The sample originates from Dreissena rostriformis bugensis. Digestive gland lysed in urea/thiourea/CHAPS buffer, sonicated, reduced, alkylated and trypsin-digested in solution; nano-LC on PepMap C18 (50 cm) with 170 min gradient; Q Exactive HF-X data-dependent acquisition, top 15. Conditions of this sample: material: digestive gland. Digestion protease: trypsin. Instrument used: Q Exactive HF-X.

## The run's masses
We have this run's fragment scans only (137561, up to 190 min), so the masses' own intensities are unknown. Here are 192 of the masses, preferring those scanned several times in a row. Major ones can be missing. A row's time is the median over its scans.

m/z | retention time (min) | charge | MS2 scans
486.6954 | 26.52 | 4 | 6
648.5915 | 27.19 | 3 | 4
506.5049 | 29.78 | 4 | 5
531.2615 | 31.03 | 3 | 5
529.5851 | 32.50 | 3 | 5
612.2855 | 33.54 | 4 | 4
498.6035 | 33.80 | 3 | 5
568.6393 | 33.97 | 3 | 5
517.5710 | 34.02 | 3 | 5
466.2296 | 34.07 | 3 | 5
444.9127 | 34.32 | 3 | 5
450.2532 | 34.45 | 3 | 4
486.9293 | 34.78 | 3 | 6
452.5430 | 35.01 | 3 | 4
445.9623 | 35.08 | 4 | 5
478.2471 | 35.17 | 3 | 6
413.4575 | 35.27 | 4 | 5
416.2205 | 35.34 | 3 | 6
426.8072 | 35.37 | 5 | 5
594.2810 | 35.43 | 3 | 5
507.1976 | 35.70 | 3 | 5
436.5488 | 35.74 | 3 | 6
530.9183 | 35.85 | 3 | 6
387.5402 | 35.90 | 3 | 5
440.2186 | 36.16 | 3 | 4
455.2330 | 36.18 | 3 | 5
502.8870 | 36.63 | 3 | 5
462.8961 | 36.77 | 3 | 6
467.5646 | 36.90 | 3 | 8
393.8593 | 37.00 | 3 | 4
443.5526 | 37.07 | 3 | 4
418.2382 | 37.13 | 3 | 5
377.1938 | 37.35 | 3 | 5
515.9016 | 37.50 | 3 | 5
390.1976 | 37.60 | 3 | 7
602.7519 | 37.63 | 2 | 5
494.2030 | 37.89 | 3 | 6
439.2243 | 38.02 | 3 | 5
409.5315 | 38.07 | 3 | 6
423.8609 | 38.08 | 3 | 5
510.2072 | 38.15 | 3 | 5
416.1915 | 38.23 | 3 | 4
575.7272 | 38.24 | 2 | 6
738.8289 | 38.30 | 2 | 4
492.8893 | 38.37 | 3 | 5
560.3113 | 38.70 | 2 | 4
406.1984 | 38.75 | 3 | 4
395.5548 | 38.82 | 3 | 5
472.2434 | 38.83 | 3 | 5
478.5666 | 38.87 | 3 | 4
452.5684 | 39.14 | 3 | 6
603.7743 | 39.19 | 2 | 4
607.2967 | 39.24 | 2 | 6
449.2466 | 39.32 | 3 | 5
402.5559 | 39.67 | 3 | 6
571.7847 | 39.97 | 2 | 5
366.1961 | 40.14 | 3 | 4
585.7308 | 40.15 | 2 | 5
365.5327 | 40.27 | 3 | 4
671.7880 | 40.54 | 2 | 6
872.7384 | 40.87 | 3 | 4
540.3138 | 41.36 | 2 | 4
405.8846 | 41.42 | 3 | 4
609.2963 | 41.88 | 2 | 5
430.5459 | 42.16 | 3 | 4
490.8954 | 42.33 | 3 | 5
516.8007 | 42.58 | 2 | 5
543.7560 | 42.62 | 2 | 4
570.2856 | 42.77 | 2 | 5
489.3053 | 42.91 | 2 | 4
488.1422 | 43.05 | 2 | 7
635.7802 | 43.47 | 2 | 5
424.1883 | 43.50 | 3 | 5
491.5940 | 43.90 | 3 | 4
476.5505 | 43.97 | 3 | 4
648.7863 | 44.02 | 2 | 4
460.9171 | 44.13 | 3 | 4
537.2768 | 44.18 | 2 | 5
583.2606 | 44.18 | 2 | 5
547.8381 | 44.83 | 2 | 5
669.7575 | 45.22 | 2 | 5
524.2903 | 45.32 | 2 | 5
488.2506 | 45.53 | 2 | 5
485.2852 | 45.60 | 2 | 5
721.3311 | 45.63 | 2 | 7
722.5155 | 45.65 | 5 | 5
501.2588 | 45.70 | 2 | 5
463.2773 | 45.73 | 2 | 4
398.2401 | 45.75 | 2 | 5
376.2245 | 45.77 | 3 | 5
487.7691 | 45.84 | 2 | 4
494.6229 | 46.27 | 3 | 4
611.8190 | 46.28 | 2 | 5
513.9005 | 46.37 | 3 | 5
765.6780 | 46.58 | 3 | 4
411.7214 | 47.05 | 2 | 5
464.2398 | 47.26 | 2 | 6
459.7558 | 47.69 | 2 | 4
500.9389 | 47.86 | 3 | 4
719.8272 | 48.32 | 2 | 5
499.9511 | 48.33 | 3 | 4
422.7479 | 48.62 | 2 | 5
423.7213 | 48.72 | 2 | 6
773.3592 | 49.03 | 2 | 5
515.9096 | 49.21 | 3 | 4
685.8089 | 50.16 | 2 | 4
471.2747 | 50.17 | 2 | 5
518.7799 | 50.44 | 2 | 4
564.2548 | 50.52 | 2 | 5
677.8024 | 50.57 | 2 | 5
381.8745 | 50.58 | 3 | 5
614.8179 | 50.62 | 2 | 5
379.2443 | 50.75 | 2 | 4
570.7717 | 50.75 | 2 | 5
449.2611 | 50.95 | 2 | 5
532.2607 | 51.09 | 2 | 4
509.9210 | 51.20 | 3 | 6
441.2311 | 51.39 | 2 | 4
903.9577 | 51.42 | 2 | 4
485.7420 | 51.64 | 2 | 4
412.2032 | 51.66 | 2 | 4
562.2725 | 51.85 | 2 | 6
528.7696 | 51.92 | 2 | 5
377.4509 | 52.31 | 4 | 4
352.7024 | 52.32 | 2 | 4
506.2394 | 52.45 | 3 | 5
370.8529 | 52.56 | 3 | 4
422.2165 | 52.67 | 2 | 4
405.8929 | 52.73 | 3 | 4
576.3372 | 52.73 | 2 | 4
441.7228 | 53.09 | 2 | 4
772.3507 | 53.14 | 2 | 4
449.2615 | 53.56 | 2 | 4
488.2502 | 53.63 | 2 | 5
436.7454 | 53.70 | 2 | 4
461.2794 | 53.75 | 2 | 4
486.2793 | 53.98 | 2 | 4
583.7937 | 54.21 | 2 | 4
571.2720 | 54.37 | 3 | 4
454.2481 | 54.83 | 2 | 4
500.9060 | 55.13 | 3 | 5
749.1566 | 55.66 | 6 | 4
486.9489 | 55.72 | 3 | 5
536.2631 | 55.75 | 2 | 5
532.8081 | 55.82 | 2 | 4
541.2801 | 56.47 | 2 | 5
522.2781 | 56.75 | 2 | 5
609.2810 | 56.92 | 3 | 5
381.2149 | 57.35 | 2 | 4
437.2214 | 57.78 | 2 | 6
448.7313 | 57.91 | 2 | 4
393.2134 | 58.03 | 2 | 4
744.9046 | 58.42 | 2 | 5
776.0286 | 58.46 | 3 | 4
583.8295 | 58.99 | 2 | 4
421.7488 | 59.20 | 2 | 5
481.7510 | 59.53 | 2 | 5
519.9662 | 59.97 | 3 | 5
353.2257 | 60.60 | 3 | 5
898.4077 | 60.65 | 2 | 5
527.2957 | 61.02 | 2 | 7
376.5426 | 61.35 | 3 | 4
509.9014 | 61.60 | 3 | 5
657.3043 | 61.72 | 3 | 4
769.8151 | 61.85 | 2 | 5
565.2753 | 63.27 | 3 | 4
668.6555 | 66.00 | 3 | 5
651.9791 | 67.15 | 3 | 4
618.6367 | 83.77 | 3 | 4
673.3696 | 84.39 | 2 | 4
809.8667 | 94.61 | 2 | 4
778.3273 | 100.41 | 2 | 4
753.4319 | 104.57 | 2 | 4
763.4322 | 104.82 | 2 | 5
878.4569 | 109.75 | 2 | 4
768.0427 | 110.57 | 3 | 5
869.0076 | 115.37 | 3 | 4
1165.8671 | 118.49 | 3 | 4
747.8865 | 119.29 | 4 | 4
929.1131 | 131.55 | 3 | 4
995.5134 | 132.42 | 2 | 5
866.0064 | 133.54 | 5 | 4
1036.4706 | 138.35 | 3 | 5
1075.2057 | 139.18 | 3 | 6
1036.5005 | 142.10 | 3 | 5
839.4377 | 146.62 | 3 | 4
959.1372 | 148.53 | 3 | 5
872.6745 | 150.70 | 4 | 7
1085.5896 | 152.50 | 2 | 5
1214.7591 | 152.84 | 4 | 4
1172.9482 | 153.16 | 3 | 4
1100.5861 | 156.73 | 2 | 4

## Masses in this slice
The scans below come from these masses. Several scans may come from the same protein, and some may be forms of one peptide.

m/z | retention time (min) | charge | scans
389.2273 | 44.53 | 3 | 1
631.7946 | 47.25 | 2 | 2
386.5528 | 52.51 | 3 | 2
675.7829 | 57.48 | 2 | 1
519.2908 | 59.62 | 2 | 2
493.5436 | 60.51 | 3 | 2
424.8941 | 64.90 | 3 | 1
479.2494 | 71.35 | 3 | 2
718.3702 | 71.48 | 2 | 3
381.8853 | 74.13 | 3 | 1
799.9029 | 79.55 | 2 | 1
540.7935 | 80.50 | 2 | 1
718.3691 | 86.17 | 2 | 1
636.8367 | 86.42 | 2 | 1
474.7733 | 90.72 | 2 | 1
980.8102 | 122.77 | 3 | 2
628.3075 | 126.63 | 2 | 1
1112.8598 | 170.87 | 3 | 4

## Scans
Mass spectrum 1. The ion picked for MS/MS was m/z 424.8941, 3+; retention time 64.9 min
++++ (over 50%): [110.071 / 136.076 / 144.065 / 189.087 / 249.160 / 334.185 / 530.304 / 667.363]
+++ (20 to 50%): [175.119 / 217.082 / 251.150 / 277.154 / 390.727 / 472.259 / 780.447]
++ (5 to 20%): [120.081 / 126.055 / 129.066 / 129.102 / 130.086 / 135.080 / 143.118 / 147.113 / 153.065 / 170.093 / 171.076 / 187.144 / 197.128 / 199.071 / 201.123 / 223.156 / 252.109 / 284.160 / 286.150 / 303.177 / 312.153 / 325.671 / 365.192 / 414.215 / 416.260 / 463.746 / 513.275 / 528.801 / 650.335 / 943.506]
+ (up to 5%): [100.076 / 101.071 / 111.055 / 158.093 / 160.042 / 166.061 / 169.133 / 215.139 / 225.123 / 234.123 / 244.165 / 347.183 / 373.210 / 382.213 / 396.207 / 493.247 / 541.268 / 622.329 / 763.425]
Sequence: DTLYLHNIQR
Probability correct: 99%
Protein: Uncharacterized protein (DPMN_088269, A0A9D4KUR2, Dreissena polymorpha)
Matched peaks: 101.071 -> Imm-Q, 110.071 -> Imm-H, 136.076 -> Imm-Y, 158.093 -> y_1-NH3, 175.119 -> y_1, 187.144 -> int(TL-CO), 189.087 -> a_2, 197.128 -> int(TL-H2O), 199.071 -> b_2-H2O, 215.139 -> int(TL), 217.082 -> b_2, 223.156 -> int(LH-CO), 249.160 -> int(LY-CO), 251.150 -> int(LH), 252.109 -> int(HN), 277.154 -> int(LY), 286.150 -> y_2-NH3, 303.177 -> y_2, 312.153 -> b_3-H2O, 325.671 -> y_5-NH3 2+, 334.185 -> y_5 2+, 365.192 -> int(LHN), 382.213 -> y_6-NH3 2+, 390.727 -> y_6 2+, 414.215 -> int(YLH), 416.260 -> y_3, 463.746 -> y_7-NH3 2+, 472.259 -> y_7 2+, 513.275 -> y_4-NH3, 528.801 -> y_8 2+, 530.304 -> y_4, 541.268 -> b_9-NH3 2+, 650.335 -> y_5-NH3, 667.363 -> y_5, 763.425 -> y_6-NH3, 780.447 -> y_6, 943.506 -> y_7

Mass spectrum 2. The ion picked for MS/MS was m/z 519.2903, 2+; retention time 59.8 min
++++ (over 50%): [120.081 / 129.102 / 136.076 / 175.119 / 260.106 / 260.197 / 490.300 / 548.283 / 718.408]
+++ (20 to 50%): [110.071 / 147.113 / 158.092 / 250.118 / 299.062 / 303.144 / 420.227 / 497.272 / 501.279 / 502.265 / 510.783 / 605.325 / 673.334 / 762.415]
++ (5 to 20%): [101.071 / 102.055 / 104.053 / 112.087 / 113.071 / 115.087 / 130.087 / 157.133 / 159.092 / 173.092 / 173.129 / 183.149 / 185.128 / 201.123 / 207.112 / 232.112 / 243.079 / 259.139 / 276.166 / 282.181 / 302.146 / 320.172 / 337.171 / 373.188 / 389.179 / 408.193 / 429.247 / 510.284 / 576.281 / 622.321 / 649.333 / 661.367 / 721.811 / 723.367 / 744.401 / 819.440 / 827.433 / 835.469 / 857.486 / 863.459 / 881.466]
Sequence: YRLDLTTR
Probability correct: 99%
Protein: Uncharacterized protein (DPMN_088269, A0A9D4KUR2, Dreissena polymorpha)
Matched peaks: 112.087 -> Imm-R-NH3, 136.076 -> Imm-Y, 158.092 -> y_1-NH3, 175.119 -> y_1, 259.139 -> y_2-NH3, 276.166 -> y_2, 303.144 -> b_2-NH3, 320.172 -> b_2, 429.247 -> y_7-NH3 2+, 490.300 -> y_4, 510.284 -> parent-H2O 2+, 510.783 -> parent-NH3 2+, 548.283 -> b_4, 605.325 -> y_5, 661.367 -> b_5, 718.408 -> y_6, 744.401 -> b_6-H2O, 762.415 -> b_6, 835.469 -> a_7, 857.486 -> y_7-NH3, 863.459 -> b_7

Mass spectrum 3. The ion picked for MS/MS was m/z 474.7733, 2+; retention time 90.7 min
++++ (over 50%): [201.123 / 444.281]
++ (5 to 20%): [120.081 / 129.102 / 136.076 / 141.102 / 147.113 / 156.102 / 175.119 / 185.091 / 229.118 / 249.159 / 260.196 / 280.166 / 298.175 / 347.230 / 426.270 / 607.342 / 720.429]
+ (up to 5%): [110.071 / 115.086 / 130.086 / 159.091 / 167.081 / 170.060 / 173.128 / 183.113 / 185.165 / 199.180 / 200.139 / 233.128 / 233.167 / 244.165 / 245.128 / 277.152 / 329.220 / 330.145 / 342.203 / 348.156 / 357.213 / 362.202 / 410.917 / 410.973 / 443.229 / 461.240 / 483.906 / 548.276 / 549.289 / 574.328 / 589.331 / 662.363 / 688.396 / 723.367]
Sequence: DILYPSLK
Probability correct: 98%
Protein: Peroxin-19 (DPMN_079520, A0A9D4BQ50, Dreissena polymorpha)
Matched peaks: 129.102 -> y_1-H2O, 130.086 -> y_1-NH3, 136.076 -> Imm-Y, 147.113 -> y_1, 167.081 -> int(PS-H2O), 185.091 -> int(PS), 201.123 -> a_2, 229.118 -> b_2, 249.159 -> int(LY-CO), 260.196 -> y_2, 277.152 -> int(LY), 280.166 -> int(PSL-H2O), 298.175 -> int(PSL), 329.220 -> y_3-H2O, 330.145 -> int(YPS-H2O), 342.203 -> b_3, 347.230 -> y_3, 348.156 -> int(YPS), 426.270 -> y_4-H2O, 444.281 -> y_4, 461.240 -> int(LYPS), 589.331 -> y_5-H2O, 607.342 -> y_5, 720.429 -> y_6

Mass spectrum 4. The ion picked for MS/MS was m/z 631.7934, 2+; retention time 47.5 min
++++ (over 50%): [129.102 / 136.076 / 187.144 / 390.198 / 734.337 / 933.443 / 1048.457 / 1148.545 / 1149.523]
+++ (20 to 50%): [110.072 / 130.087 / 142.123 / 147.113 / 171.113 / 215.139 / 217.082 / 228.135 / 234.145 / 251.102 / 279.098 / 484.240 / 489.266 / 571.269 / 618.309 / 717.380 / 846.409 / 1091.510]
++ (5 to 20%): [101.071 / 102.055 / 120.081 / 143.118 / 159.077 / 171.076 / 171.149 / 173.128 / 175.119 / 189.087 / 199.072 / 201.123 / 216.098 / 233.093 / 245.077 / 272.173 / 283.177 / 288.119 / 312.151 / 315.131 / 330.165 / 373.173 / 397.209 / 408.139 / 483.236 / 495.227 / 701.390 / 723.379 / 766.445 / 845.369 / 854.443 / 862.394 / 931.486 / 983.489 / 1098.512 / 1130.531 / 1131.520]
Sequence: ITDAQYSSYSK
Probability correct: 90%
Protein: Peroxin-19 (DPMN_079520, A0A9D4BQ50, Dreissena polymorpha)
Matched peaks: 101.071 -> Imm-Q, 129.102 -> y_1-H2O, 130.087 -> y_1-NH3, 136.076 -> Imm-Y, 147.113 -> y_1, 187.144 -> a_2, 189.087 -> int(TD-CO), 199.072 -> int(TD-H2O), 215.139 -> b_2, 217.082 -> int(TD), 233.093 -> int(YS-H2O), 234.145 -> y_2, 251.102 -> int(YS), 288.119 -> int(TDA), 312.151 -> b_3-H2O, 315.131 -> int(DAQ), 330.165 -> b_3, 397.209 -> y_3, 484.240 -> y_4, 571.269 -> y_5, 734.337 -> y_6, 845.369 -> y_7-NH3, 862.394 -> y_7, 1048.457 -> y_9
Likely interfering peptide: IGGTSEVEVNEK [z=2] - 171.113 -> b_2, 228.135 -> b_3, 390.198 -> y_3, 489.266 -> y_4, 618.309 -> y_5, 717.380 -> y_6, 1148.545 -> y_11

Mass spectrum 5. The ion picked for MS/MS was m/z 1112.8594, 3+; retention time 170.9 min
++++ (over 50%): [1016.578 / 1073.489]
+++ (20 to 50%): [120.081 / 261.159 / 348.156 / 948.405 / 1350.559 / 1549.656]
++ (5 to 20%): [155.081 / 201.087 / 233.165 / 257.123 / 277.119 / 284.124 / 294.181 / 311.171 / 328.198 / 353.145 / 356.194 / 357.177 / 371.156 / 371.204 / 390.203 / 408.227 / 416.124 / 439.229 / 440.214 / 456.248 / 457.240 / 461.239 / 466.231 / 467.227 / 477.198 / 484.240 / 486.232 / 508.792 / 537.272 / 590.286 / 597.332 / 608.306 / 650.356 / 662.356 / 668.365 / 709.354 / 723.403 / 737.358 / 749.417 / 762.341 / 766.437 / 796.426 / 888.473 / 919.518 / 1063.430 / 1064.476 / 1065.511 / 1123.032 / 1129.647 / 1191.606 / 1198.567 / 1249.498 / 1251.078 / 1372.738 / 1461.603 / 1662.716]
Sequence: FLFEAEVGAAGVPGE[+14.0157]SLVAQTWDGEFEDHSK
Probability correct: 75%
Protein: Uncharacterized protein (DPMN_088269, A0A9D4KUR2, Dreissena polymorpha), if the peptide is right
Matched peaks: 120.081 -> Imm-F, 155.081 -> int(PG), 201.087 -> int(EA), 233.165 -> a_2, 257.123 -> int(GAAG), 261.159 -> b_2, 277.119 -> int(FE), 311.171 -> int(GVPG), 348.156 -> int(FEA), 357.177 -> int(AEVG), 371.204 -> y_3, 390.203 -> int(LFE), 408.227 -> b_3, 461.239 -> int(LFEA), 477.198 -> int(FEAE), 486.232 -> y_4, 537.272 -> b_4, 608.306 -> b_5, 709.354 -> a_6, 737.358 -> b_6, 762.341 -> y_6, 948.405 -> y_8, 1063.430 -> y_9, 1064.476 -> y_19-H2O 2+, 1073.489 -> y_19 2+, 1123.032 -> y_20 2+, 1191.606 -> b_12, 1249.498 -> y_10, 1251.078 -> y_24 2+, 1350.559 -> y_11, 1461.603 -> y_12-NH3, 1549.656 -> y_13

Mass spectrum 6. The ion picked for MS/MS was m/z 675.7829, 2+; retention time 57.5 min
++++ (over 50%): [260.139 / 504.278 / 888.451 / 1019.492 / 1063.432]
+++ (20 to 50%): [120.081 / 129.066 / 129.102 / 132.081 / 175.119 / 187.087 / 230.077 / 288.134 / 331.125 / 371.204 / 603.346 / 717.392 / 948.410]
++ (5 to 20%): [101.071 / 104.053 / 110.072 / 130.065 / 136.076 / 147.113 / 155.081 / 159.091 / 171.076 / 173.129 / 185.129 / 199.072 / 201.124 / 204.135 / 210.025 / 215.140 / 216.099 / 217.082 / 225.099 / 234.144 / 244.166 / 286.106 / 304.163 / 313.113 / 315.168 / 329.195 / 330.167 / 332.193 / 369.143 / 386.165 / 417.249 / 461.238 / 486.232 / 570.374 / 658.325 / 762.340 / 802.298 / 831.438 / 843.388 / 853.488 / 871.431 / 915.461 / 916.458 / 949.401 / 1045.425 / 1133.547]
Sequence: TWDGEFEDHSK
Probability correct: 99%
Protein: Uncharacterized protein (DPMN_088269, A0A9D4KUR2, Dreissena polymorpha)
Matched peaks: 110.072 -> Imm-H, 120.081 -> Imm-F, 129.102 -> y_1-H2O, 147.113 -> y_1, 159.091 -> Imm-W, 234.144 -> y_2, 260.139 -> a_2, 288.134 -> b_2, 371.204 -> y_3, 486.232 -> y_4, 762.340 -> y_6, 948.410 -> y_8, 1045.425 -> y_9-H2O, 1063.432 -> y_9

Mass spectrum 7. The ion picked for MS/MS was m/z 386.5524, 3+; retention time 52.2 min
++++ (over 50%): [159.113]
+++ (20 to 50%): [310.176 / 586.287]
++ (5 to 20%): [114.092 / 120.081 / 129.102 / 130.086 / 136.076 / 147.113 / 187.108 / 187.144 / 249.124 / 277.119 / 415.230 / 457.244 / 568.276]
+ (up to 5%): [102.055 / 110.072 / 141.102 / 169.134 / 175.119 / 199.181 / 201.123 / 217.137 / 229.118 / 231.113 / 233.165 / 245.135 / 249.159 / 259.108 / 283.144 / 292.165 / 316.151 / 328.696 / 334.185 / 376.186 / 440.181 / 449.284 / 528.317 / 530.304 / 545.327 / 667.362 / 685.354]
Sequence: TLYLHNIQR
Probability correct: 45%
Protein: Uncharacterized protein (DPMN_088269, A0A9D4KUR2, Dreissena polymorpha), if the peptide is right
Matched peaks: 110.072 -> Imm-H, 136.076 -> Imm-Y, 175.119 -> y_1, 187.144 -> a_2, 334.185 -> y_5 2+, 530.304 -> y_4, 667.362 -> y_5

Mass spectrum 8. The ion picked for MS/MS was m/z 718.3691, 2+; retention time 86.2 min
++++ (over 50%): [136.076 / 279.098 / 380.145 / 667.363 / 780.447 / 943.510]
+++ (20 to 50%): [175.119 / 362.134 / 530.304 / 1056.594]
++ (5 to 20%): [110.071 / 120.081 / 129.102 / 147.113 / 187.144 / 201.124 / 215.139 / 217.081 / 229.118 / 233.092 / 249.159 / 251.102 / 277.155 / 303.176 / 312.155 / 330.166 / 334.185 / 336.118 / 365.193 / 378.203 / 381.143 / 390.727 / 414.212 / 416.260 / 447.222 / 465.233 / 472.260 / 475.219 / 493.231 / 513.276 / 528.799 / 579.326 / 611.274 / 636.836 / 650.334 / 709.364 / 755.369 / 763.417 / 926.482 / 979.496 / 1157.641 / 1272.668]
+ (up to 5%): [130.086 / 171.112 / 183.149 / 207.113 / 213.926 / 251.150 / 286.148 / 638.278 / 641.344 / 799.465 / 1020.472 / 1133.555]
Compared with scan 1, the neutral mass is about 163.06 Da heavier. The peaks in common include scan 1's y_4, y_5, y_5 2+, y_6, y_6 2+, y_7, y_7 2+ and y_8 2+. Shifted by that mass: that scan's b_2 to 380.145 (b_3 here).
Sequence: YDTLYLHNIQR
Probability correct: 99%
Protein: Uncharacterized protein (DPMN_088269, A0A9D4KUR2, Dreissena polymorpha)
Matched peaks: 110.071 -> Imm-H, 136.076 -> Imm-Y, 175.119 -> y_1, 187.144 -> int(TL-CO), 215.139 -> int(TL), 217.081 -> int(DT), 249.159 -> int(LY-CO), 251.102 -> a_2, 251.150 -> int(LH), 277.155 -> int(LY), 279.098 -> b_2, 286.148 -> y_2-NH3, 303.176 -> y_2, 312.155 -> int(DTL-H2O), 330.166 -> int(DTL), 334.185 -> y_5 2+, 362.134 -> b_3-H2O, 365.193 -> int(LHN), 378.203 -> int(TLY), 380.145 -> b_3, 390.727 -> y_6 2+, 414.212 -> int(YLH), 416.260 -> y_3, 465.233 -> a_4, 472.260 -> y_7 2+, 475.219 -> b_4-H2O, 493.231 -> b_4, 513.276 -> y_4-NH3, 528.799 -> y_8 2+, 530.304 -> y_4, 579.326 -> y_9 2+, 636.836 -> y_10 2+, 638.278 -> b_5-H2O, 650.334 -> y_5-NH3, 667.363 -> y_5, 709.364 -> parent-H2O 2+, 763.417 -> y_6-NH3, 780.447 -> y_6, 926.482 -> y_7-NH3, 943.510 -> y_7, 1020.472 -> b_8, 1056.594 -> y_8, 1133.555 -> b_9, 1157.641 -> y_9, 1272.668 -> y_10

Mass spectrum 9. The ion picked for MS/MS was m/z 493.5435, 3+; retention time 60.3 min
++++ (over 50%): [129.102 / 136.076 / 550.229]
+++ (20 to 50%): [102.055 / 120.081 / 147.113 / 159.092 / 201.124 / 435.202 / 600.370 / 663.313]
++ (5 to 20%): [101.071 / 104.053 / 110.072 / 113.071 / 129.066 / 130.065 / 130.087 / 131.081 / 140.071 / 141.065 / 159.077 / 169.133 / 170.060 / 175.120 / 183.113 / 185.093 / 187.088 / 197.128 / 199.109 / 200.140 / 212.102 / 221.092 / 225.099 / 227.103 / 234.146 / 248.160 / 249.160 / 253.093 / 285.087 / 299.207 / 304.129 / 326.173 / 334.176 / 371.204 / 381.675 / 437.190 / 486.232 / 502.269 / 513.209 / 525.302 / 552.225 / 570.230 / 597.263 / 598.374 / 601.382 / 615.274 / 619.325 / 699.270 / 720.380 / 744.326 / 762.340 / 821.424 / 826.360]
Compared with scan 6, this peptide measures about 128.06 Da heavier. Shared peaks include that scan's y_1, y_2, y_3, y_4 and y_6.
Sequence: QTWDGEFEDHSK
Probability correct: 99%
Protein: Uncharacterized protein (DPMN_088269, A0A9D4KUR2, Dreissena polymorpha)
Matched peaks: 101.071 -> a_1, 102.055 -> Imm-E, 110.072 -> Imm-H, 120.081 -> Imm-F, 129.102 -> y_1-H2O, 130.087 -> y_1-NH3, 147.113 -> y_1, 159.092 -> Imm-W, 212.102 -> b_2-H2O, 234.146 -> y_2, 371.204 -> y_3, 381.675 -> y_6 2+, 437.190 -> y_7-H2O 2+, 486.232 -> y_4, 513.209 -> b_4-H2O, 570.230 -> b_5-H2O, 597.263 -> y_5-H2O, 615.274 -> y_5, 699.270 -> b_6-H2O, 744.326 -> y_6-H2O, 762.340 -> y_6

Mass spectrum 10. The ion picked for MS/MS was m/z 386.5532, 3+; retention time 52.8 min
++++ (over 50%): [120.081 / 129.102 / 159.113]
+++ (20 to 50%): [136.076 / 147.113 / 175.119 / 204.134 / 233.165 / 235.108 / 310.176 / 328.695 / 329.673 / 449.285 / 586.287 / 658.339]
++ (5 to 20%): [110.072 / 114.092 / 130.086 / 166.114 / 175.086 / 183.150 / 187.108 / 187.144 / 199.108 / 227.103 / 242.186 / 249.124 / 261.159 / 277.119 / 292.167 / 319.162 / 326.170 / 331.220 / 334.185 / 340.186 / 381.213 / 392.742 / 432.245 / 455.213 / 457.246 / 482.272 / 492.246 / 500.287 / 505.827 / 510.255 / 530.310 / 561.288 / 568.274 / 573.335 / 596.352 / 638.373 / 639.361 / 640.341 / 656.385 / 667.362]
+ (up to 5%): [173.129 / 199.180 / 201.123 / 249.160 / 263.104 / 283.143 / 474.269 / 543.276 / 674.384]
Sequence: TLYLHNIQR
Probability correct: 20%
Not ruled out: LLRNC[+57.0215]PSLGK (15%)
More than one peptide fits the precursor and some of the fragments.
Protein: Uncharacterized protein (DPMN_088269, A0A9D4KUR2, Dreissena polymorpha), if the peptide is right
Matched peaks for the leading candidate: 110.072 -> Imm-H, 136.076 -> Imm-Y, 175.119 -> y_1, 187.144 -> a_2, 334.185 -> y_5 2+, 530.310 -> y_4, 667.362 -> y_5

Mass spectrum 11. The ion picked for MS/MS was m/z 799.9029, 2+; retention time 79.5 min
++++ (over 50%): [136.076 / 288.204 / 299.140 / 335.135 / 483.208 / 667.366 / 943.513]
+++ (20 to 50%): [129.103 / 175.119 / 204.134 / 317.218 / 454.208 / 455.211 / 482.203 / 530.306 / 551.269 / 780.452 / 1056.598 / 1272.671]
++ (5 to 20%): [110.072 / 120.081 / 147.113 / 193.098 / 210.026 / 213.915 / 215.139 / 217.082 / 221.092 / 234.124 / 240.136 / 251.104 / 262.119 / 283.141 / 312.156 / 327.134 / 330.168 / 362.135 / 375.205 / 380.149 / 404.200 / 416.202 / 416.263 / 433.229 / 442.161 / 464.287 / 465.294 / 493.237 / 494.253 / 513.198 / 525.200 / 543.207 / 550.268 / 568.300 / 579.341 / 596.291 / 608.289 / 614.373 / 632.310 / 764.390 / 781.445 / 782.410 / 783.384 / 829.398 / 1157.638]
Against scan 8, this peptide measures about 163.07 Da heavier. Recurring here: scan 8's y_3, y_4, y_5, y_6, y_7, y_8, y_9 and y_10. Moved by the same mass: scan 8's b_2 to 442.161 (b_3 here), b_3 to 543.207 (b_4 here).
Sequence: YYDTLYLHNIQR
Probability correct: 99%
Protein: Uncharacterized protein (DPMN_088269, A0A9D4KUR2, Dreissena polymorpha)
Matched peaks: 110.072 -> Imm-H, 136.076 -> Imm-Y, 175.119 -> y_1, 299.140 -> a_2, 312.156 -> int(DTL-H2O), 327.134 -> b_2, 330.168 -> int(DTL), 362.135 -> int(YDT-H2O), 380.149 -> int(YDT), 416.263 -> y_3, 442.161 -> b_3, 525.200 -> b_4-H2O, 530.306 -> y_4, 543.207 -> b_4, 667.366 -> y_5, 780.452 -> y_6, 943.513 -> y_7, 1056.598 -> y_8, 1157.638 -> y_9, 1272.671 -> y_10

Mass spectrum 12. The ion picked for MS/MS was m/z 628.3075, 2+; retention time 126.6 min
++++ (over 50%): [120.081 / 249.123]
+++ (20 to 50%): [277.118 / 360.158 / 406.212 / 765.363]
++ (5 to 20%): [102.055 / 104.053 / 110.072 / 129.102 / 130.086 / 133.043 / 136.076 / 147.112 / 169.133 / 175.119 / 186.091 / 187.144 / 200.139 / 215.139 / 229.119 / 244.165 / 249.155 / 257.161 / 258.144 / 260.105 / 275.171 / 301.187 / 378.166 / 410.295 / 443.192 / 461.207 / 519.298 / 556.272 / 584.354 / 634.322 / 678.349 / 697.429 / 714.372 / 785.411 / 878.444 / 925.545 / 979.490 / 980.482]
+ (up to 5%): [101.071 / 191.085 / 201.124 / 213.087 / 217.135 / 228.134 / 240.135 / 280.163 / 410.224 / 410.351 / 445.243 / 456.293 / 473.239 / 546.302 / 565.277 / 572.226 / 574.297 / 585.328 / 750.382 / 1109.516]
Sequence: FETIMDLMQK
Probability correct: 99%
Protein: Peroxin-19 (DPMN_079520, A0A9D4BQ50, Dreissena polymorpha)
Matched peaks: 101.071 -> Imm-Q, 102.055 -> Imm-E, 104.053 -> Imm-M, 120.081 -> Imm-F, 129.102 -> y_1-H2O, 130.086 -> y_1-NH3, 147.112 -> y_1, 187.144 -> int(TI-CO), 201.124 -> int(DL-CO), 215.139 -> int(TI), 229.119 -> int(DL), 249.123 -> a_2, 257.161 -> y_2-H2O, 258.144 -> y_2-NH3, 260.105 -> int(MQ), 275.171 -> y_2, 277.118 -> b_2, 360.158 -> b_3-H2O, 378.166 -> b_3, 406.212 -> y_3, 461.207 -> int(TIMD), 473.239 -> b_4-H2O, 519.298 -> y_4, 634.322 -> y_5, 765.363 -> y_6, 878.444 -> y_7, 979.490 -> y_8

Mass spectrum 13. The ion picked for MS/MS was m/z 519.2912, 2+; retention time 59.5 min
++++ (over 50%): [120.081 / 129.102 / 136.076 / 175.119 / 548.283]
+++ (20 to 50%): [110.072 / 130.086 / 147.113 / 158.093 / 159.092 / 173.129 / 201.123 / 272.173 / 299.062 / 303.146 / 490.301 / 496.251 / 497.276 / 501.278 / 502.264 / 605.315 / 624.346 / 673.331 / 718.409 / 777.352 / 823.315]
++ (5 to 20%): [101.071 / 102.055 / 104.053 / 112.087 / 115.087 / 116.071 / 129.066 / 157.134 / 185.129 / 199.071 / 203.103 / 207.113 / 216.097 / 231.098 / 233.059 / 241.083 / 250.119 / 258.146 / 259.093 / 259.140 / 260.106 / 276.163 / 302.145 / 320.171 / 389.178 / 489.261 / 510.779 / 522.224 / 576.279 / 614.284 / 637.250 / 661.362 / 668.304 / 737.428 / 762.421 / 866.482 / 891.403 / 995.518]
Same precursor as scan 2 and at about the same time. The peaks in common include that scan's b_4, b_5, b_6, y_1, y_2, y_4, y_5 and y_6.
Sequence: YRLDLTTR
Probability correct: 99%
Protein: Uncharacterized protein (DPMN_088269, A0A9D4KUR2, Dreissena polymorpha)
Matched peaks: 112.087 -> Imm-R-NH3, 136.076 -> Imm-Y, 158.093 -> y_1-NH3, 175.119 -> y_1, 259.140 -> y_2-NH3, 276.163 -> y_2, 303.146 -> b_2-NH3, 320.171 -> b_2, 490.301 -> y_4, 510.779 -> parent-NH3 2+, 548.283 -> b_4, 605.315 -> y_5, 661.362 -> b_5, 718.409 -> y_6, 762.421 -> b_6

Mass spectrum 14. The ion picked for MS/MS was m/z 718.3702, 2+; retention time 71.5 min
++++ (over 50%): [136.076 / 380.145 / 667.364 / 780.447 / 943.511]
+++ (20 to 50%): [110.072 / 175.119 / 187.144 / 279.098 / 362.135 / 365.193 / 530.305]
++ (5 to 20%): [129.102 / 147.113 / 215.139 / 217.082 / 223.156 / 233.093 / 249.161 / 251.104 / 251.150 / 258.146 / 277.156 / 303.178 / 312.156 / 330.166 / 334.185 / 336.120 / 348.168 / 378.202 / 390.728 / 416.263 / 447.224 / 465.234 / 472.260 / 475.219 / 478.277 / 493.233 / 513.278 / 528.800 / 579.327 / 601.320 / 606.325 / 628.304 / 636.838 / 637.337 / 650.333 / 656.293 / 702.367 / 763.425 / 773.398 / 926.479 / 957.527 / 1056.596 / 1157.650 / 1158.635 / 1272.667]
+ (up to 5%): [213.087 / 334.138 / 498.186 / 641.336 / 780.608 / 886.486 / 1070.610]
Same precursor as scan 8, but 15 min earlier. Recurring here: scan 8's y_7, y_7 2+, y_8, y_8 2+, y_9, y_9 2+, y_10 and y_10 2+.
Sequence: YDTLYLHNIQR
Probability correct: 99%
Protein: Uncharacterized protein (DPMN_088269, A0A9D4KUR2, Dreissena polymorpha)
Matched peaks: 110.072 -> Imm-H, 136.076 -> Imm-Y, 175.119 -> y_1, 187.144 -> int(TL-CO), 215.139 -> int(TL), 217.082 -> int(DT), 223.156 -> int(LH-CO), 249.161 -> int(LY-CO), 251.104 -> a_2, 251.150 -> int(LH), 277.156 -> int(LY), 279.098 -> b_2, 303.178 -> y_2, 312.156 -> int(DTL-H2O), 330.166 -> int(DTL), 334.185 -> y_5 2+, 362.135 -> b_3-H2O, 365.193 -> int(LHN), 378.202 -> int(TLY), 380.145 -> b_3, 390.728 -> y_6 2+, 416.263 -> y_3, 465.234 -> a_4, 472.260 -> y_7 2+, 475.219 -> b_4-H2O, 478.277 -> int(LHNI), 493.233 -> b_4, 513.278 -> y_4-NH3, 528.800 -> y_8 2+, 530.305 -> y_4, 579.327 -> y_9 2+, 636.838 -> y_10 2+, 637.337 -> y_10 2+ 13C, 650.333 -> y_5-NH3, 656.293 -> b_5, 667.364 -> y_5, 763.425 -> y_6-NH3, 780.447 -> y_6, 926.479 -> y_7-NH3, 943.511 -> y_7, 1056.596 -> y_8, 1157.650 -> y_9, 1272.667 -> y_10

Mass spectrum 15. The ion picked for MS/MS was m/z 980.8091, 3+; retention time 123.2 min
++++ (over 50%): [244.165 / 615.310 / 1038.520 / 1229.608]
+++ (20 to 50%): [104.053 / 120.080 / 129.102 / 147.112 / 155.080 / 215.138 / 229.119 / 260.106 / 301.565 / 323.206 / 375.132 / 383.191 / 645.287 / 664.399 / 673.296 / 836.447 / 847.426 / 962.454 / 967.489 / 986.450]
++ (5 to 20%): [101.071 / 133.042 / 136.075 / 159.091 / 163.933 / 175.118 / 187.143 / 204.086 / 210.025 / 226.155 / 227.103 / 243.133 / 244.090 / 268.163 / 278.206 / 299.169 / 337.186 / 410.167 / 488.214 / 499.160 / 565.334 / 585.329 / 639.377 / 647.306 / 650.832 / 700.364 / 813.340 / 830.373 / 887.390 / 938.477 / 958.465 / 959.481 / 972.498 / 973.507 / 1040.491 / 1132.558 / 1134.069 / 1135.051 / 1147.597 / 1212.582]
Sequence: MQDLGQPPKEIVGDMAPGLDFDANGVPK picked at isotope +1
Probability correct: 85%
Protein: Peroxin-19 (DPMN_079520, A0A9D4BQ50, Dreissena polymorpha)
Matched peaks: 101.071 -> Imm-Q, 104.053 -> Imm-M, 120.080 -> Imm-F, 129.102 -> y_1-H2O, 147.112 -> y_1, 155.080 -> int(PG), 215.138 -> int(EI-CO), 226.155 -> y_2-H2O, 229.119 -> int(DL), 243.133 -> int(EI), 244.090 -> int(QD), 244.165 -> y_2, 260.106 -> b_2, 268.163 -> int(PGL), 299.169 -> int(LGQ), 323.206 -> int(PPK), 375.132 -> b_3, 383.191 -> int(PGLD), 488.214 -> b_4, 565.334 -> int(PPKEI), 585.329 -> y_6, 615.310 -> y_12 2+, 645.287 -> int(PGLDFD), 650.832 -> y_13 2+, 664.399 -> int(PPKEIV), 673.296 -> b_6, 700.364 -> y_7, 847.426 -> y_8, 962.454 -> y_9, 1132.558 -> y_11, 1134.069 -> y_22 2+, 1212.582 -> y_12-NH3, 1229.608 -> y_12

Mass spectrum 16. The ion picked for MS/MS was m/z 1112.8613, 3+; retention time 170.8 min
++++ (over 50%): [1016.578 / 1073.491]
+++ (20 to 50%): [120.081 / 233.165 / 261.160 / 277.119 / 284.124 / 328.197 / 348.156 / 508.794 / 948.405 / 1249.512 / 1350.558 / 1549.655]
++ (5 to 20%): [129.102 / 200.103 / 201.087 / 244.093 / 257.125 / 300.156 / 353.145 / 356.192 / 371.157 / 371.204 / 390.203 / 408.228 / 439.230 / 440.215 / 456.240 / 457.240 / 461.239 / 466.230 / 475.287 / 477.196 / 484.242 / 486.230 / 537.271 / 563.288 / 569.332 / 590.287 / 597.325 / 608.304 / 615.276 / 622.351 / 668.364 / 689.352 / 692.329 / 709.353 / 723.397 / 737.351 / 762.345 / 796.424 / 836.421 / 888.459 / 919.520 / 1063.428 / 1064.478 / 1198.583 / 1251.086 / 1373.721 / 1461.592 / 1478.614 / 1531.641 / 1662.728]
Compared with scan 9, this peptide measures about 1857.95 Da heavier. Shared peaks include scan 9's y_3, y_4, y_5 and y_6.
Sequence: FLFEAEVGAAGVPGE[+14.0157]SLVAQTWDGEFEDHSK
Probability correct: 75%
Protein: Uncharacterized protein (DPMN_088269, A0A9D4KUR2, Dreissena polymorpha), if the peptide is right
Matched peaks: 120.081 -> Imm-F, 129.102 -> y_1-H2O, 200.103 -> int(AQ), 201.087 -> int(EA), 233.165 -> a_2, 257.125 -> int(GAAG), 261.160 -> b_2, 277.119 -> int(FE), 300.156 -> int(AEV), 348.156 -> int(FEA), 371.204 -> y_3, 390.203 -> int(LFE), 408.228 -> b_3, 461.239 -> int(LFEA), 477.196 -> int(FEAE), 486.230 -> y_4, 537.271 -> b_4, 597.325 -> int(PGE[+14.0157]SLV), 608.304 -> b_5, 615.276 -> y_5, 709.353 -> a_6, 737.351 -> b_6, 762.345 -> y_6, 836.421 -> b_7, 948.405 -> y_8, 1063.428 -> y_9, 1064.478 -> y_19-H2O 2+, 1073.491 -> y_19 2+, 1249.512 -> y_10, 1251.086 -> y_24 2+, 1350.558 -> y_11, 1461.592 -> y_12-NH3, 1478.614 -> y_12, 1531.641 -> y_13-H2O, 1549.655 -> y_13

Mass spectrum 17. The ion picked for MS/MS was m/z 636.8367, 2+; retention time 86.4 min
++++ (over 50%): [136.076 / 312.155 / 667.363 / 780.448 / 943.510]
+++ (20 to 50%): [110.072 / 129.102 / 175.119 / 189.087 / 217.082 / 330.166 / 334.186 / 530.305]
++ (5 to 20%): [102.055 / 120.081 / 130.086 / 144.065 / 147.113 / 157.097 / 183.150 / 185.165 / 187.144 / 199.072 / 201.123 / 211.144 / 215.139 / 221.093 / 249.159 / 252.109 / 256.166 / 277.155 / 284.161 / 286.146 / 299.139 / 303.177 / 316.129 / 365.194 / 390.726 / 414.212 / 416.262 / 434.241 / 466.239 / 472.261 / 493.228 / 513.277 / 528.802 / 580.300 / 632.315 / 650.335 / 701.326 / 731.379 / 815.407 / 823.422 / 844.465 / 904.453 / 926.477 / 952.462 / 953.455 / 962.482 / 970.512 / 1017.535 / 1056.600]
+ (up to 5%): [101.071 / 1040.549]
The same neutral mass as scan 1, in a different charge state, but 22 min later. Shared peaks include scan 1's y_4, y_5, y_5 2+, y_6, y_6 2+, y_7, y_7 2+ and y_8 2+.
Sequence: DTLYLHNIQR
Probability correct: 99%
Protein: Uncharacterized protein (DPMN_088269, A0A9D4KUR2, Dreissena polymorpha)
Matched peaks: 101.071 -> Imm-Q, 110.072 -> Imm-H, 136.076 -> Imm-Y, 175.119 -> y_1, 187.144 -> int(TL-CO), 189.087 -> a_2, 199.072 -> b_2-H2O, 215.139 -> int(TL), 217.082 -> b_2, 249.159 -> int(LY-CO), 252.109 -> int(HN), 277.155 -> int(LY), 303.177 -> y_2, 312.155 -> b_3-H2O, 330.166 -> b_3, 334.186 -> y_5 2+, 365.194 -> int(LHN), 390.726 -> y_6 2+, 414.212 -> int(YLH), 416.262 -> y_3, 472.261 -> y_7 2+, 493.228 -> b_4, 513.277 -> y_4-NH3, 528.802 -> y_8 2+, 530.305 -> y_4, 650.335 -> y_5-NH3, 667.363 -> y_5, 780.448 -> y_6, 926.477 -> y_7-NH3, 943.510 -> y_7, 1056.600 -> y_8

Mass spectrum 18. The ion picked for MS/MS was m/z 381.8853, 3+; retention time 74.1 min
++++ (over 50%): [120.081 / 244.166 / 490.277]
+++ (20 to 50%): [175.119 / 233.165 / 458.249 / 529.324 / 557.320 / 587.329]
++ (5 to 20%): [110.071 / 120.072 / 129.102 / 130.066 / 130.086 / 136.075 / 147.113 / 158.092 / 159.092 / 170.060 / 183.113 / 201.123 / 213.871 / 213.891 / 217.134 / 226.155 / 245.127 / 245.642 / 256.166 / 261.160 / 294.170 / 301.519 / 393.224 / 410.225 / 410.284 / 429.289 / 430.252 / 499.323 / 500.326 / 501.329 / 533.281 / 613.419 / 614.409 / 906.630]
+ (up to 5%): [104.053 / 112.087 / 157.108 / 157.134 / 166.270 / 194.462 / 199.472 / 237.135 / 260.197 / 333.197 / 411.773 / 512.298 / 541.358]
Sequence: RPFGVPPFAR
Probability correct: 99%
Protein: Uncharacterized protein (DPMN_088269, A0A9D4KUR2, Dreissena polymorpha)
Matched peaks: 112.087 -> Imm-R-NH3, 120.081 -> Imm-F, 157.108 -> y_1-H2O, 158.092 -> y_1-NH3, 175.119 -> y_1, 217.134 -> int(PF-CO), 237.135 -> b_2-NH3, 245.127 -> int(PF), 245.642 -> y_4 2+, 294.170 -> y_5 2+, 393.224 -> y_3, 458.249 -> b_4, 490.277 -> y_4, 529.324 -> a_5, 557.320 -> b_5, 587.329 -> y_5

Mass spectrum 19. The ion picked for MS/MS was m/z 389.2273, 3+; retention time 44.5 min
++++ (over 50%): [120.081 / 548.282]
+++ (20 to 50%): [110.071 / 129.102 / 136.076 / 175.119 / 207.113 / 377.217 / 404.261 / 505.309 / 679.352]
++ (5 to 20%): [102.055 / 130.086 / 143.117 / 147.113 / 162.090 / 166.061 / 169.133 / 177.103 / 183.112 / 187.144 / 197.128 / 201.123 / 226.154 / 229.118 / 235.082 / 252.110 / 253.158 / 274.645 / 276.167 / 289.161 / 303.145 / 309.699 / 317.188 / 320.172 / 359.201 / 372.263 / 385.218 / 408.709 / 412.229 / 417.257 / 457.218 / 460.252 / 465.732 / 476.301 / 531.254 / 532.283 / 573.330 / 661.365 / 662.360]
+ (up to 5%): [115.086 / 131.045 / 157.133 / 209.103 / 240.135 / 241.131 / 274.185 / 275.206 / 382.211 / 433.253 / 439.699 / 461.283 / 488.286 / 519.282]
Relative to scan 13, the neutral mass is about 128.09 Da heavier. Recurring here: scan 13's b_2, b_4 and b_5. Moved by the same mass: that scan's y_2 to 404.261 (y_3 here).
Sequence: YRLDLTTRK
Probability correct: 99%
Protein: Uncharacterized protein (DPMN_088269, A0A9D4KUR2, Dreissena polymorpha)
Matched peaks: 129.102 -> y_1-H2O, 130.086 -> y_1-NH3, 136.076 -> Imm-Y, 147.113 -> y_1, 253.158 -> y_4 2+, 274.645 -> b_4 2+, 303.145 -> b_2-NH3, 309.699 -> y_5 2+, 320.172 -> b_2, 359.201 -> int(TTR), 385.218 -> int(RLD), 404.261 -> y_3, 433.253 -> b_3, 488.286 -> y_4-NH3, 505.309 -> y_4, 531.254 -> b_4-NH3, 548.282 -> b_4, 661.365 -> b_5

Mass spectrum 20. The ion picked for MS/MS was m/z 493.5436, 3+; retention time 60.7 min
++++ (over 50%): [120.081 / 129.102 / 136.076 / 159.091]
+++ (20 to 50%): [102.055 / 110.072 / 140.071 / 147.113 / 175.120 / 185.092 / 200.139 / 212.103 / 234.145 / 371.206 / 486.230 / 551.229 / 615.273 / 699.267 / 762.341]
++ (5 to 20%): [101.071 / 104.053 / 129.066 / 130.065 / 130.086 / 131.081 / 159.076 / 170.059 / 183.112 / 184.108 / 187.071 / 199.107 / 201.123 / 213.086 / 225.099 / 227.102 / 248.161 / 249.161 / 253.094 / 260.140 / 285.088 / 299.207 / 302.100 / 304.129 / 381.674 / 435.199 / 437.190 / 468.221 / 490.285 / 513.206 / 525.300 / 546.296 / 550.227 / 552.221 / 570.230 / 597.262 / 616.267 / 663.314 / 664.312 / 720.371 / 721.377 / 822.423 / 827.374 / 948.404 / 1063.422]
The same precursor as scan 9 and at about the same time. The peaks in common include that scan's y_1, y_2, y_3, y_4, y_5, y_6 and y_6 2+.
Sequence: QTWDGEFEDHSK
Probability correct: 99%
Protein: Uncharacterized protein (DPMN_088269, A0A9D4KUR2, Dreissena polymorpha)
Matched peaks: 101.071 -> a_1, 102.055 -> Imm-E, 110.072 -> Imm-H, 120.081 -> Imm-F, 129.102 -> y_1-H2O, 130.086 -> y_1-NH3, 147.113 -> y_1, 159.076 -> int(GE-CO), 159.091 -> Imm-W, 187.071 -> int(GE), 212.103 -> b_2-H2O, 213.086 -> b_2-NH3, 225.099 -> int(HS), 234.145 -> y_2, 253.094 -> int(DH), 302.100 -> int(DGE), 371.206 -> y_3, 381.674 -> y_6 2+, 437.190 -> y_7-H2O 2+, 468.221 -> y_4-H2O, 486.230 -> y_4, 513.206 -> b_4-H2O, 570.230 -> b_5-H2O, 597.262 -> y_5-H2O, 615.273 -> y_5, 699.267 -> b_6-H2O, 762.341 -> y_6, 948.404 -> y_8, 1063.422 -> y_9

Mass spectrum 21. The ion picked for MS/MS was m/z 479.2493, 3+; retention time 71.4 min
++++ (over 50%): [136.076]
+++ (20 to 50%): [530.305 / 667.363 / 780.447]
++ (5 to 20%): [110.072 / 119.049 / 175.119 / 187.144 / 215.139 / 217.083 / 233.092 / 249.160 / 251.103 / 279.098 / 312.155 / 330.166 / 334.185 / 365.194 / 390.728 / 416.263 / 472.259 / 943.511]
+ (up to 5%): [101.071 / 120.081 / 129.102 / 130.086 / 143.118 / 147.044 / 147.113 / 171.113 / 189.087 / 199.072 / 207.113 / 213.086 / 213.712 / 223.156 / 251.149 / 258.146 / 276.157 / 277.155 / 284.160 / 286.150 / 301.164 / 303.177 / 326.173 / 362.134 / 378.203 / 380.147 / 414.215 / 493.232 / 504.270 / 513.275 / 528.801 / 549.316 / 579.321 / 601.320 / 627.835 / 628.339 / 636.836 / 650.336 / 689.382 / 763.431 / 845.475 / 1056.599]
The same neutral mass as scan 14, at another charge and at about the same time. Recurring here: that scan's y_6, y_6 2+, y_7, y_7 2+, y_8, y_8 2+, y_9 2+ and y_10 2+.
Sequence: YDTLYLHNIQR
Probability correct: 99%
Protein: Uncharacterized protein (DPMN_088269, A0A9D4KUR2, Dreissena polymorpha)
Matched peaks: 101.071 -> Imm-Q, 110.072 -> Imm-H, 136.076 -> Imm-Y, 175.119 -> y_1, 187.144 -> int(TL-CO), 189.087 -> int(DT-CO), 199.072 -> int(DT-H2O), 215.139 -> int(TL), 217.083 -> int(DT), 223.156 -> int(LH-CO), 249.160 -> int(LY-CO), 251.103 -> a_2, 251.149 -> int(LH), 277.155 -> int(LY), 279.098 -> b_2, 286.150 -> y_2-NH3, 303.177 -> y_2, 312.155 -> int(DTL-H2O), 330.166 -> int(DTL), 334.185 -> y_5 2+, 362.134 -> b_3-H2O, 365.194 -> int(LHN), 378.203 -> int(TLY), 380.147 -> b_3, 390.728 -> y_6 2+, 414.215 -> int(YLH), 416.263 -> y_3, 472.259 -> y_7 2+, 493.232 -> b_4, 513.275 -> y_4-NH3, 528.801 -> y_8 2+, 530.305 -> y_4, 579.321 -> y_9 2+, 627.835 -> y_10-H2O 2+, 628.339 -> y_10-H2O 2+ 13C, 636.836 -> y_10 2+, 650.336 -> y_5-NH3, 667.363 -> y_5, 780.447 -> y_6, 943.511 -> y_7, 1056.599 -> y_8

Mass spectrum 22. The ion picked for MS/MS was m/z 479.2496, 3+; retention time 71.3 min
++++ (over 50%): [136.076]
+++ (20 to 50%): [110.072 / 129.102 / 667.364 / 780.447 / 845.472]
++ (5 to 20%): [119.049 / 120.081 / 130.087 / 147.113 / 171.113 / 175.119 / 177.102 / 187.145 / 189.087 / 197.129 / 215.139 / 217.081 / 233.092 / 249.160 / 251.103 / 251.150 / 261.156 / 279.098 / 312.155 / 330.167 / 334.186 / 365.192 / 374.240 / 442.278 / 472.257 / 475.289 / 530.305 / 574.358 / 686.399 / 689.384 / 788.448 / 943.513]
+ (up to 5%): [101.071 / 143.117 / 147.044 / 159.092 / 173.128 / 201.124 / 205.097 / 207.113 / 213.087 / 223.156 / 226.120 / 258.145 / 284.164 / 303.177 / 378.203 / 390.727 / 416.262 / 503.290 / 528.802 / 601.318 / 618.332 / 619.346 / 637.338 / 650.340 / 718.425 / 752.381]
The same precursor as scan 21 and at about the same time. Recurring here: that scan's y_4, y_5, y_5 2+, y_6, y_6 2+, y_7, y_7 2+ and y_8 2+.
Sequence: YDTLYLHNIQR
Probability correct: 99%
Protein: Uncharacterized protein (DPMN_088269, A0A9D4KUR2, Dreissena polymorpha)
Matched peaks: 101.071 -> Imm-Q, 110.072 -> Imm-H, 136.076 -> Imm-Y, 175.119 -> y_1, 187.145 -> int(TL-CO), 189.087 -> int(DT-CO), 197.129 -> int(TL-H2O), 215.139 -> int(TL), 217.081 -> int(DT), 223.156 -> int(LH-CO), 251.103 -> a_2, 251.150 -> int(LH), 279.098 -> b_2, 303.177 -> y_2, 312.155 -> int(DTL-H2O), 330.167 -> int(DTL), 334.186 -> y_5 2+, 365.192 -> int(LHN), 378.203 -> int(TLY), 390.727 -> y_6 2+, 416.262 -> y_3, 472.257 -> y_7 2+, 528.802 -> y_8 2+, 530.305 -> y_4, 650.340 -> y_5-NH3, 667.364 -> y_5, 780.447 -> y_6, 943.513 -> y_7

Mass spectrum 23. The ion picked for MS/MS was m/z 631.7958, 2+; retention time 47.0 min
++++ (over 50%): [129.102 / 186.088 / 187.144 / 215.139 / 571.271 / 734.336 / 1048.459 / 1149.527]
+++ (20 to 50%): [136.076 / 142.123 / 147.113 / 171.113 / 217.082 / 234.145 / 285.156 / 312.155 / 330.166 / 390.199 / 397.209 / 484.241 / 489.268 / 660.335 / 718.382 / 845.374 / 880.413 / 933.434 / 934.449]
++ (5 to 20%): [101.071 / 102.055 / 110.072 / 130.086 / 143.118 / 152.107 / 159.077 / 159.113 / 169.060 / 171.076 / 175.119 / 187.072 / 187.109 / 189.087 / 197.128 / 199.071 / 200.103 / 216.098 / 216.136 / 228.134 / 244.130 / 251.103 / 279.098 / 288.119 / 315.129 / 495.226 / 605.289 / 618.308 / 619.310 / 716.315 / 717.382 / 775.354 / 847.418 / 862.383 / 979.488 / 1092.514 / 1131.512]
Same precursor as scan 4 and at about the same time. Shared peaks include that scan's b_3, y_1, y_2, y_3, y_4, y_5, y_6 and y_9.
Sequence: ITDAQYSSYSK
Probability correct: 99%
Protein: Peroxin-19 (DPMN_079520, A0A9D4BQ50, Dreissena polymorpha)
Matched peaks: 101.071 -> Imm-Q, 129.102 -> y_1-H2O, 130.086 -> y_1-NH3, 136.076 -> Imm-Y, 147.113 -> y_1, 159.077 -> int(DA-CO), 187.072 -> int(DA), 187.144 -> a_2, 189.087 -> int(TD-CO), 197.128 -> b_2-H2O, 199.071 -> int(TD-H2O), 200.103 -> int(AQ), 215.139 -> b_2, 216.136 -> y_2-H2O, 217.082 -> int(TD), 234.145 -> y_2, 251.103 -> int(YS), 288.119 -> int(TDA), 312.155 -> b_3-H2O, 315.129 -> int(DAQ), 330.166 -> b_3, 397.209 -> y_3, 484.241 -> y_4, 571.271 -> y_5, 734.336 -> y_6, 845.374 -> y_7-NH3, 933.434 -> y_8, 1048.459 -> y_9
Likely interfering peptide: IGGTSEVEVNEK [z=2] - 171.113 -> b_2, 228.134 -> b_3, 390.199 -> y_3, 489.268 -> y_4, 618.308 -> y_5, 717.382 -> y_6

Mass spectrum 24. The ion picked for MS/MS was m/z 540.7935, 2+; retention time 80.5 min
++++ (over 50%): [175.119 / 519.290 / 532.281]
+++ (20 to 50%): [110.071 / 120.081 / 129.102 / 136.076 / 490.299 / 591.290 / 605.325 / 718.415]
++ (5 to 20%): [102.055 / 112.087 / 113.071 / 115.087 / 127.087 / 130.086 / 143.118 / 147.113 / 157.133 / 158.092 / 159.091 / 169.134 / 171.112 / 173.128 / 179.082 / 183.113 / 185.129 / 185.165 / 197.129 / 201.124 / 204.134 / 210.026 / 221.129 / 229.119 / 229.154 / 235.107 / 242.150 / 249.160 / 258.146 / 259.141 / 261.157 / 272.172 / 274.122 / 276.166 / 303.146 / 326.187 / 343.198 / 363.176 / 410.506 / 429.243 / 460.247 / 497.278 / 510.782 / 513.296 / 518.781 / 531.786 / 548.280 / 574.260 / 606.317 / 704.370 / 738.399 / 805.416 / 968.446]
Compared with scan 13, the neutral mass is about 43.00 Da heavier. Recurring here: that scan's y_1, y_2, y_4, y_5 and y_6. Shifted by that mass: that scan's b_2 to 363.176, b_4 to 591.290, b_5 to 704.370, b_6 to 805.416.
Sequence: [+43.0058]-YRLDLTTR
Probability correct: 85%
Protein: Uncharacterized protein (DPMN_088269, A0A9D4KUR2, Dreissena polymorpha)
Matched peaks: 112.087 -> Imm-R-NH3, 136.076 -> Imm-Y, 158.092 -> y_1-NH3, 175.119 -> y_1, 179.082 -> a_1, 201.124 -> int(LD-CO), 229.119 -> int(LD), 259.141 -> y_2-NH3, 276.166 -> y_2, 363.176 -> b_2, 429.243 -> y_7-NH3 2+, 490.299 -> y_4, 531.786 -> parent-H2O 2+, 532.281 -> parent-NH3 2+, 574.260 -> b_4-NH3, 591.290 -> b_4, 605.325 -> y_5, 704.370 -> b_5, 718.415 -> y_6, 805.416 -> b_6

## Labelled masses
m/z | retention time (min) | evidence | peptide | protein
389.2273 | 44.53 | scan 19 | YRLDLTTRK | Uncharacterized protein (A0A9D4KUR2)
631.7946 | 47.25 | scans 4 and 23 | ITDAQYSSYSK | Peroxin-19 (A0A9D4BQ50)
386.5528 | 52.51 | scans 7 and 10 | TLYLHNIQR (only a guess) | Uncharacterized protein (A0A9D4KUR2), if the peptide is right
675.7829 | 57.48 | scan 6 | TWDGEFEDHSK | Uncharacterized protein (A0A9D4KUR2)
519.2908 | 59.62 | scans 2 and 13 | YRLDLTTR | Uncharacterized protein (A0A9D4KUR2)
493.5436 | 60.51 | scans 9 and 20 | QTWDGEFEDHSK | Uncharacterized protein (A0A9D4KUR2)
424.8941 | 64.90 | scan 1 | DTLYLHNIQR | Uncharacterized protein (A0A9D4KUR2)
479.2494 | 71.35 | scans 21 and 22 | YDTLYLHNIQR | Uncharacterized protein (A0A9D4KUR2)
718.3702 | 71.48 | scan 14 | YDTLYLHNIQR | Uncharacterized protein (A0A9D4KUR2)
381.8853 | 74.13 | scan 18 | RPFGVPPFAR | Uncharacterized protein (A0A9D4KUR2)
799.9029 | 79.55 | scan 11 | YYDTLYLHNIQR | Uncharacterized protein (A0A9D4KUR2)
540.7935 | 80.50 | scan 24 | [+43.0058]-YRLDLTTR | Uncharacterized protein (A0A9D4KUR2)
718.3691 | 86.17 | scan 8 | YDTLYLHNIQR | Uncharacterized protein (A0A9D4KUR2)
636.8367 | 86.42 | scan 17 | DTLYLHNIQR | Uncharacterized protein (A0A9D4KUR2)
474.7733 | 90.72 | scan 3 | DILYPSLK | Peroxin-19 (A0A9D4BQ50)
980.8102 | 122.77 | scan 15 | MQDLGQPPKEIVGDMAPGLDFDANGVPK picked at isotope +1 | Peroxin-19 (A0A9D4BQ50)
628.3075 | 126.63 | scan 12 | FETIMDLMQK | Peroxin-19 (A0A9D4BQ50)
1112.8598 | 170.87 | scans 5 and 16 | FLFEAEVGAAGVPGE[+14.0157]SLVAQTWDGEFEDHSK (uncertain) | Uncharacterized protein (A0A9D4KUR2), if the peptide is right

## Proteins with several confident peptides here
- Scans 1, 2, 6, 8, 9, 11, 13, 14, 17, 18, 19, 20, 21, 22 and 24: 8 peptides of Uncharacterized protein (DPMN_088269, A0A9D4KUR2, Dreissena polymorpha). These scans cover residues 70-81, 83-91, 102-111 and 131-142 of its 192 residues. Scans 5, 7, 10 and 16 may belong here too.
- Scans 3, 4, 12, 15 and 23: 4 peptides of Peroxin-19 (DPMN_079520, A0A9D4BQ50, Dreissena polymorpha). These scans cover residues 182-189, 206-216 and 244-281 of its 292 residues.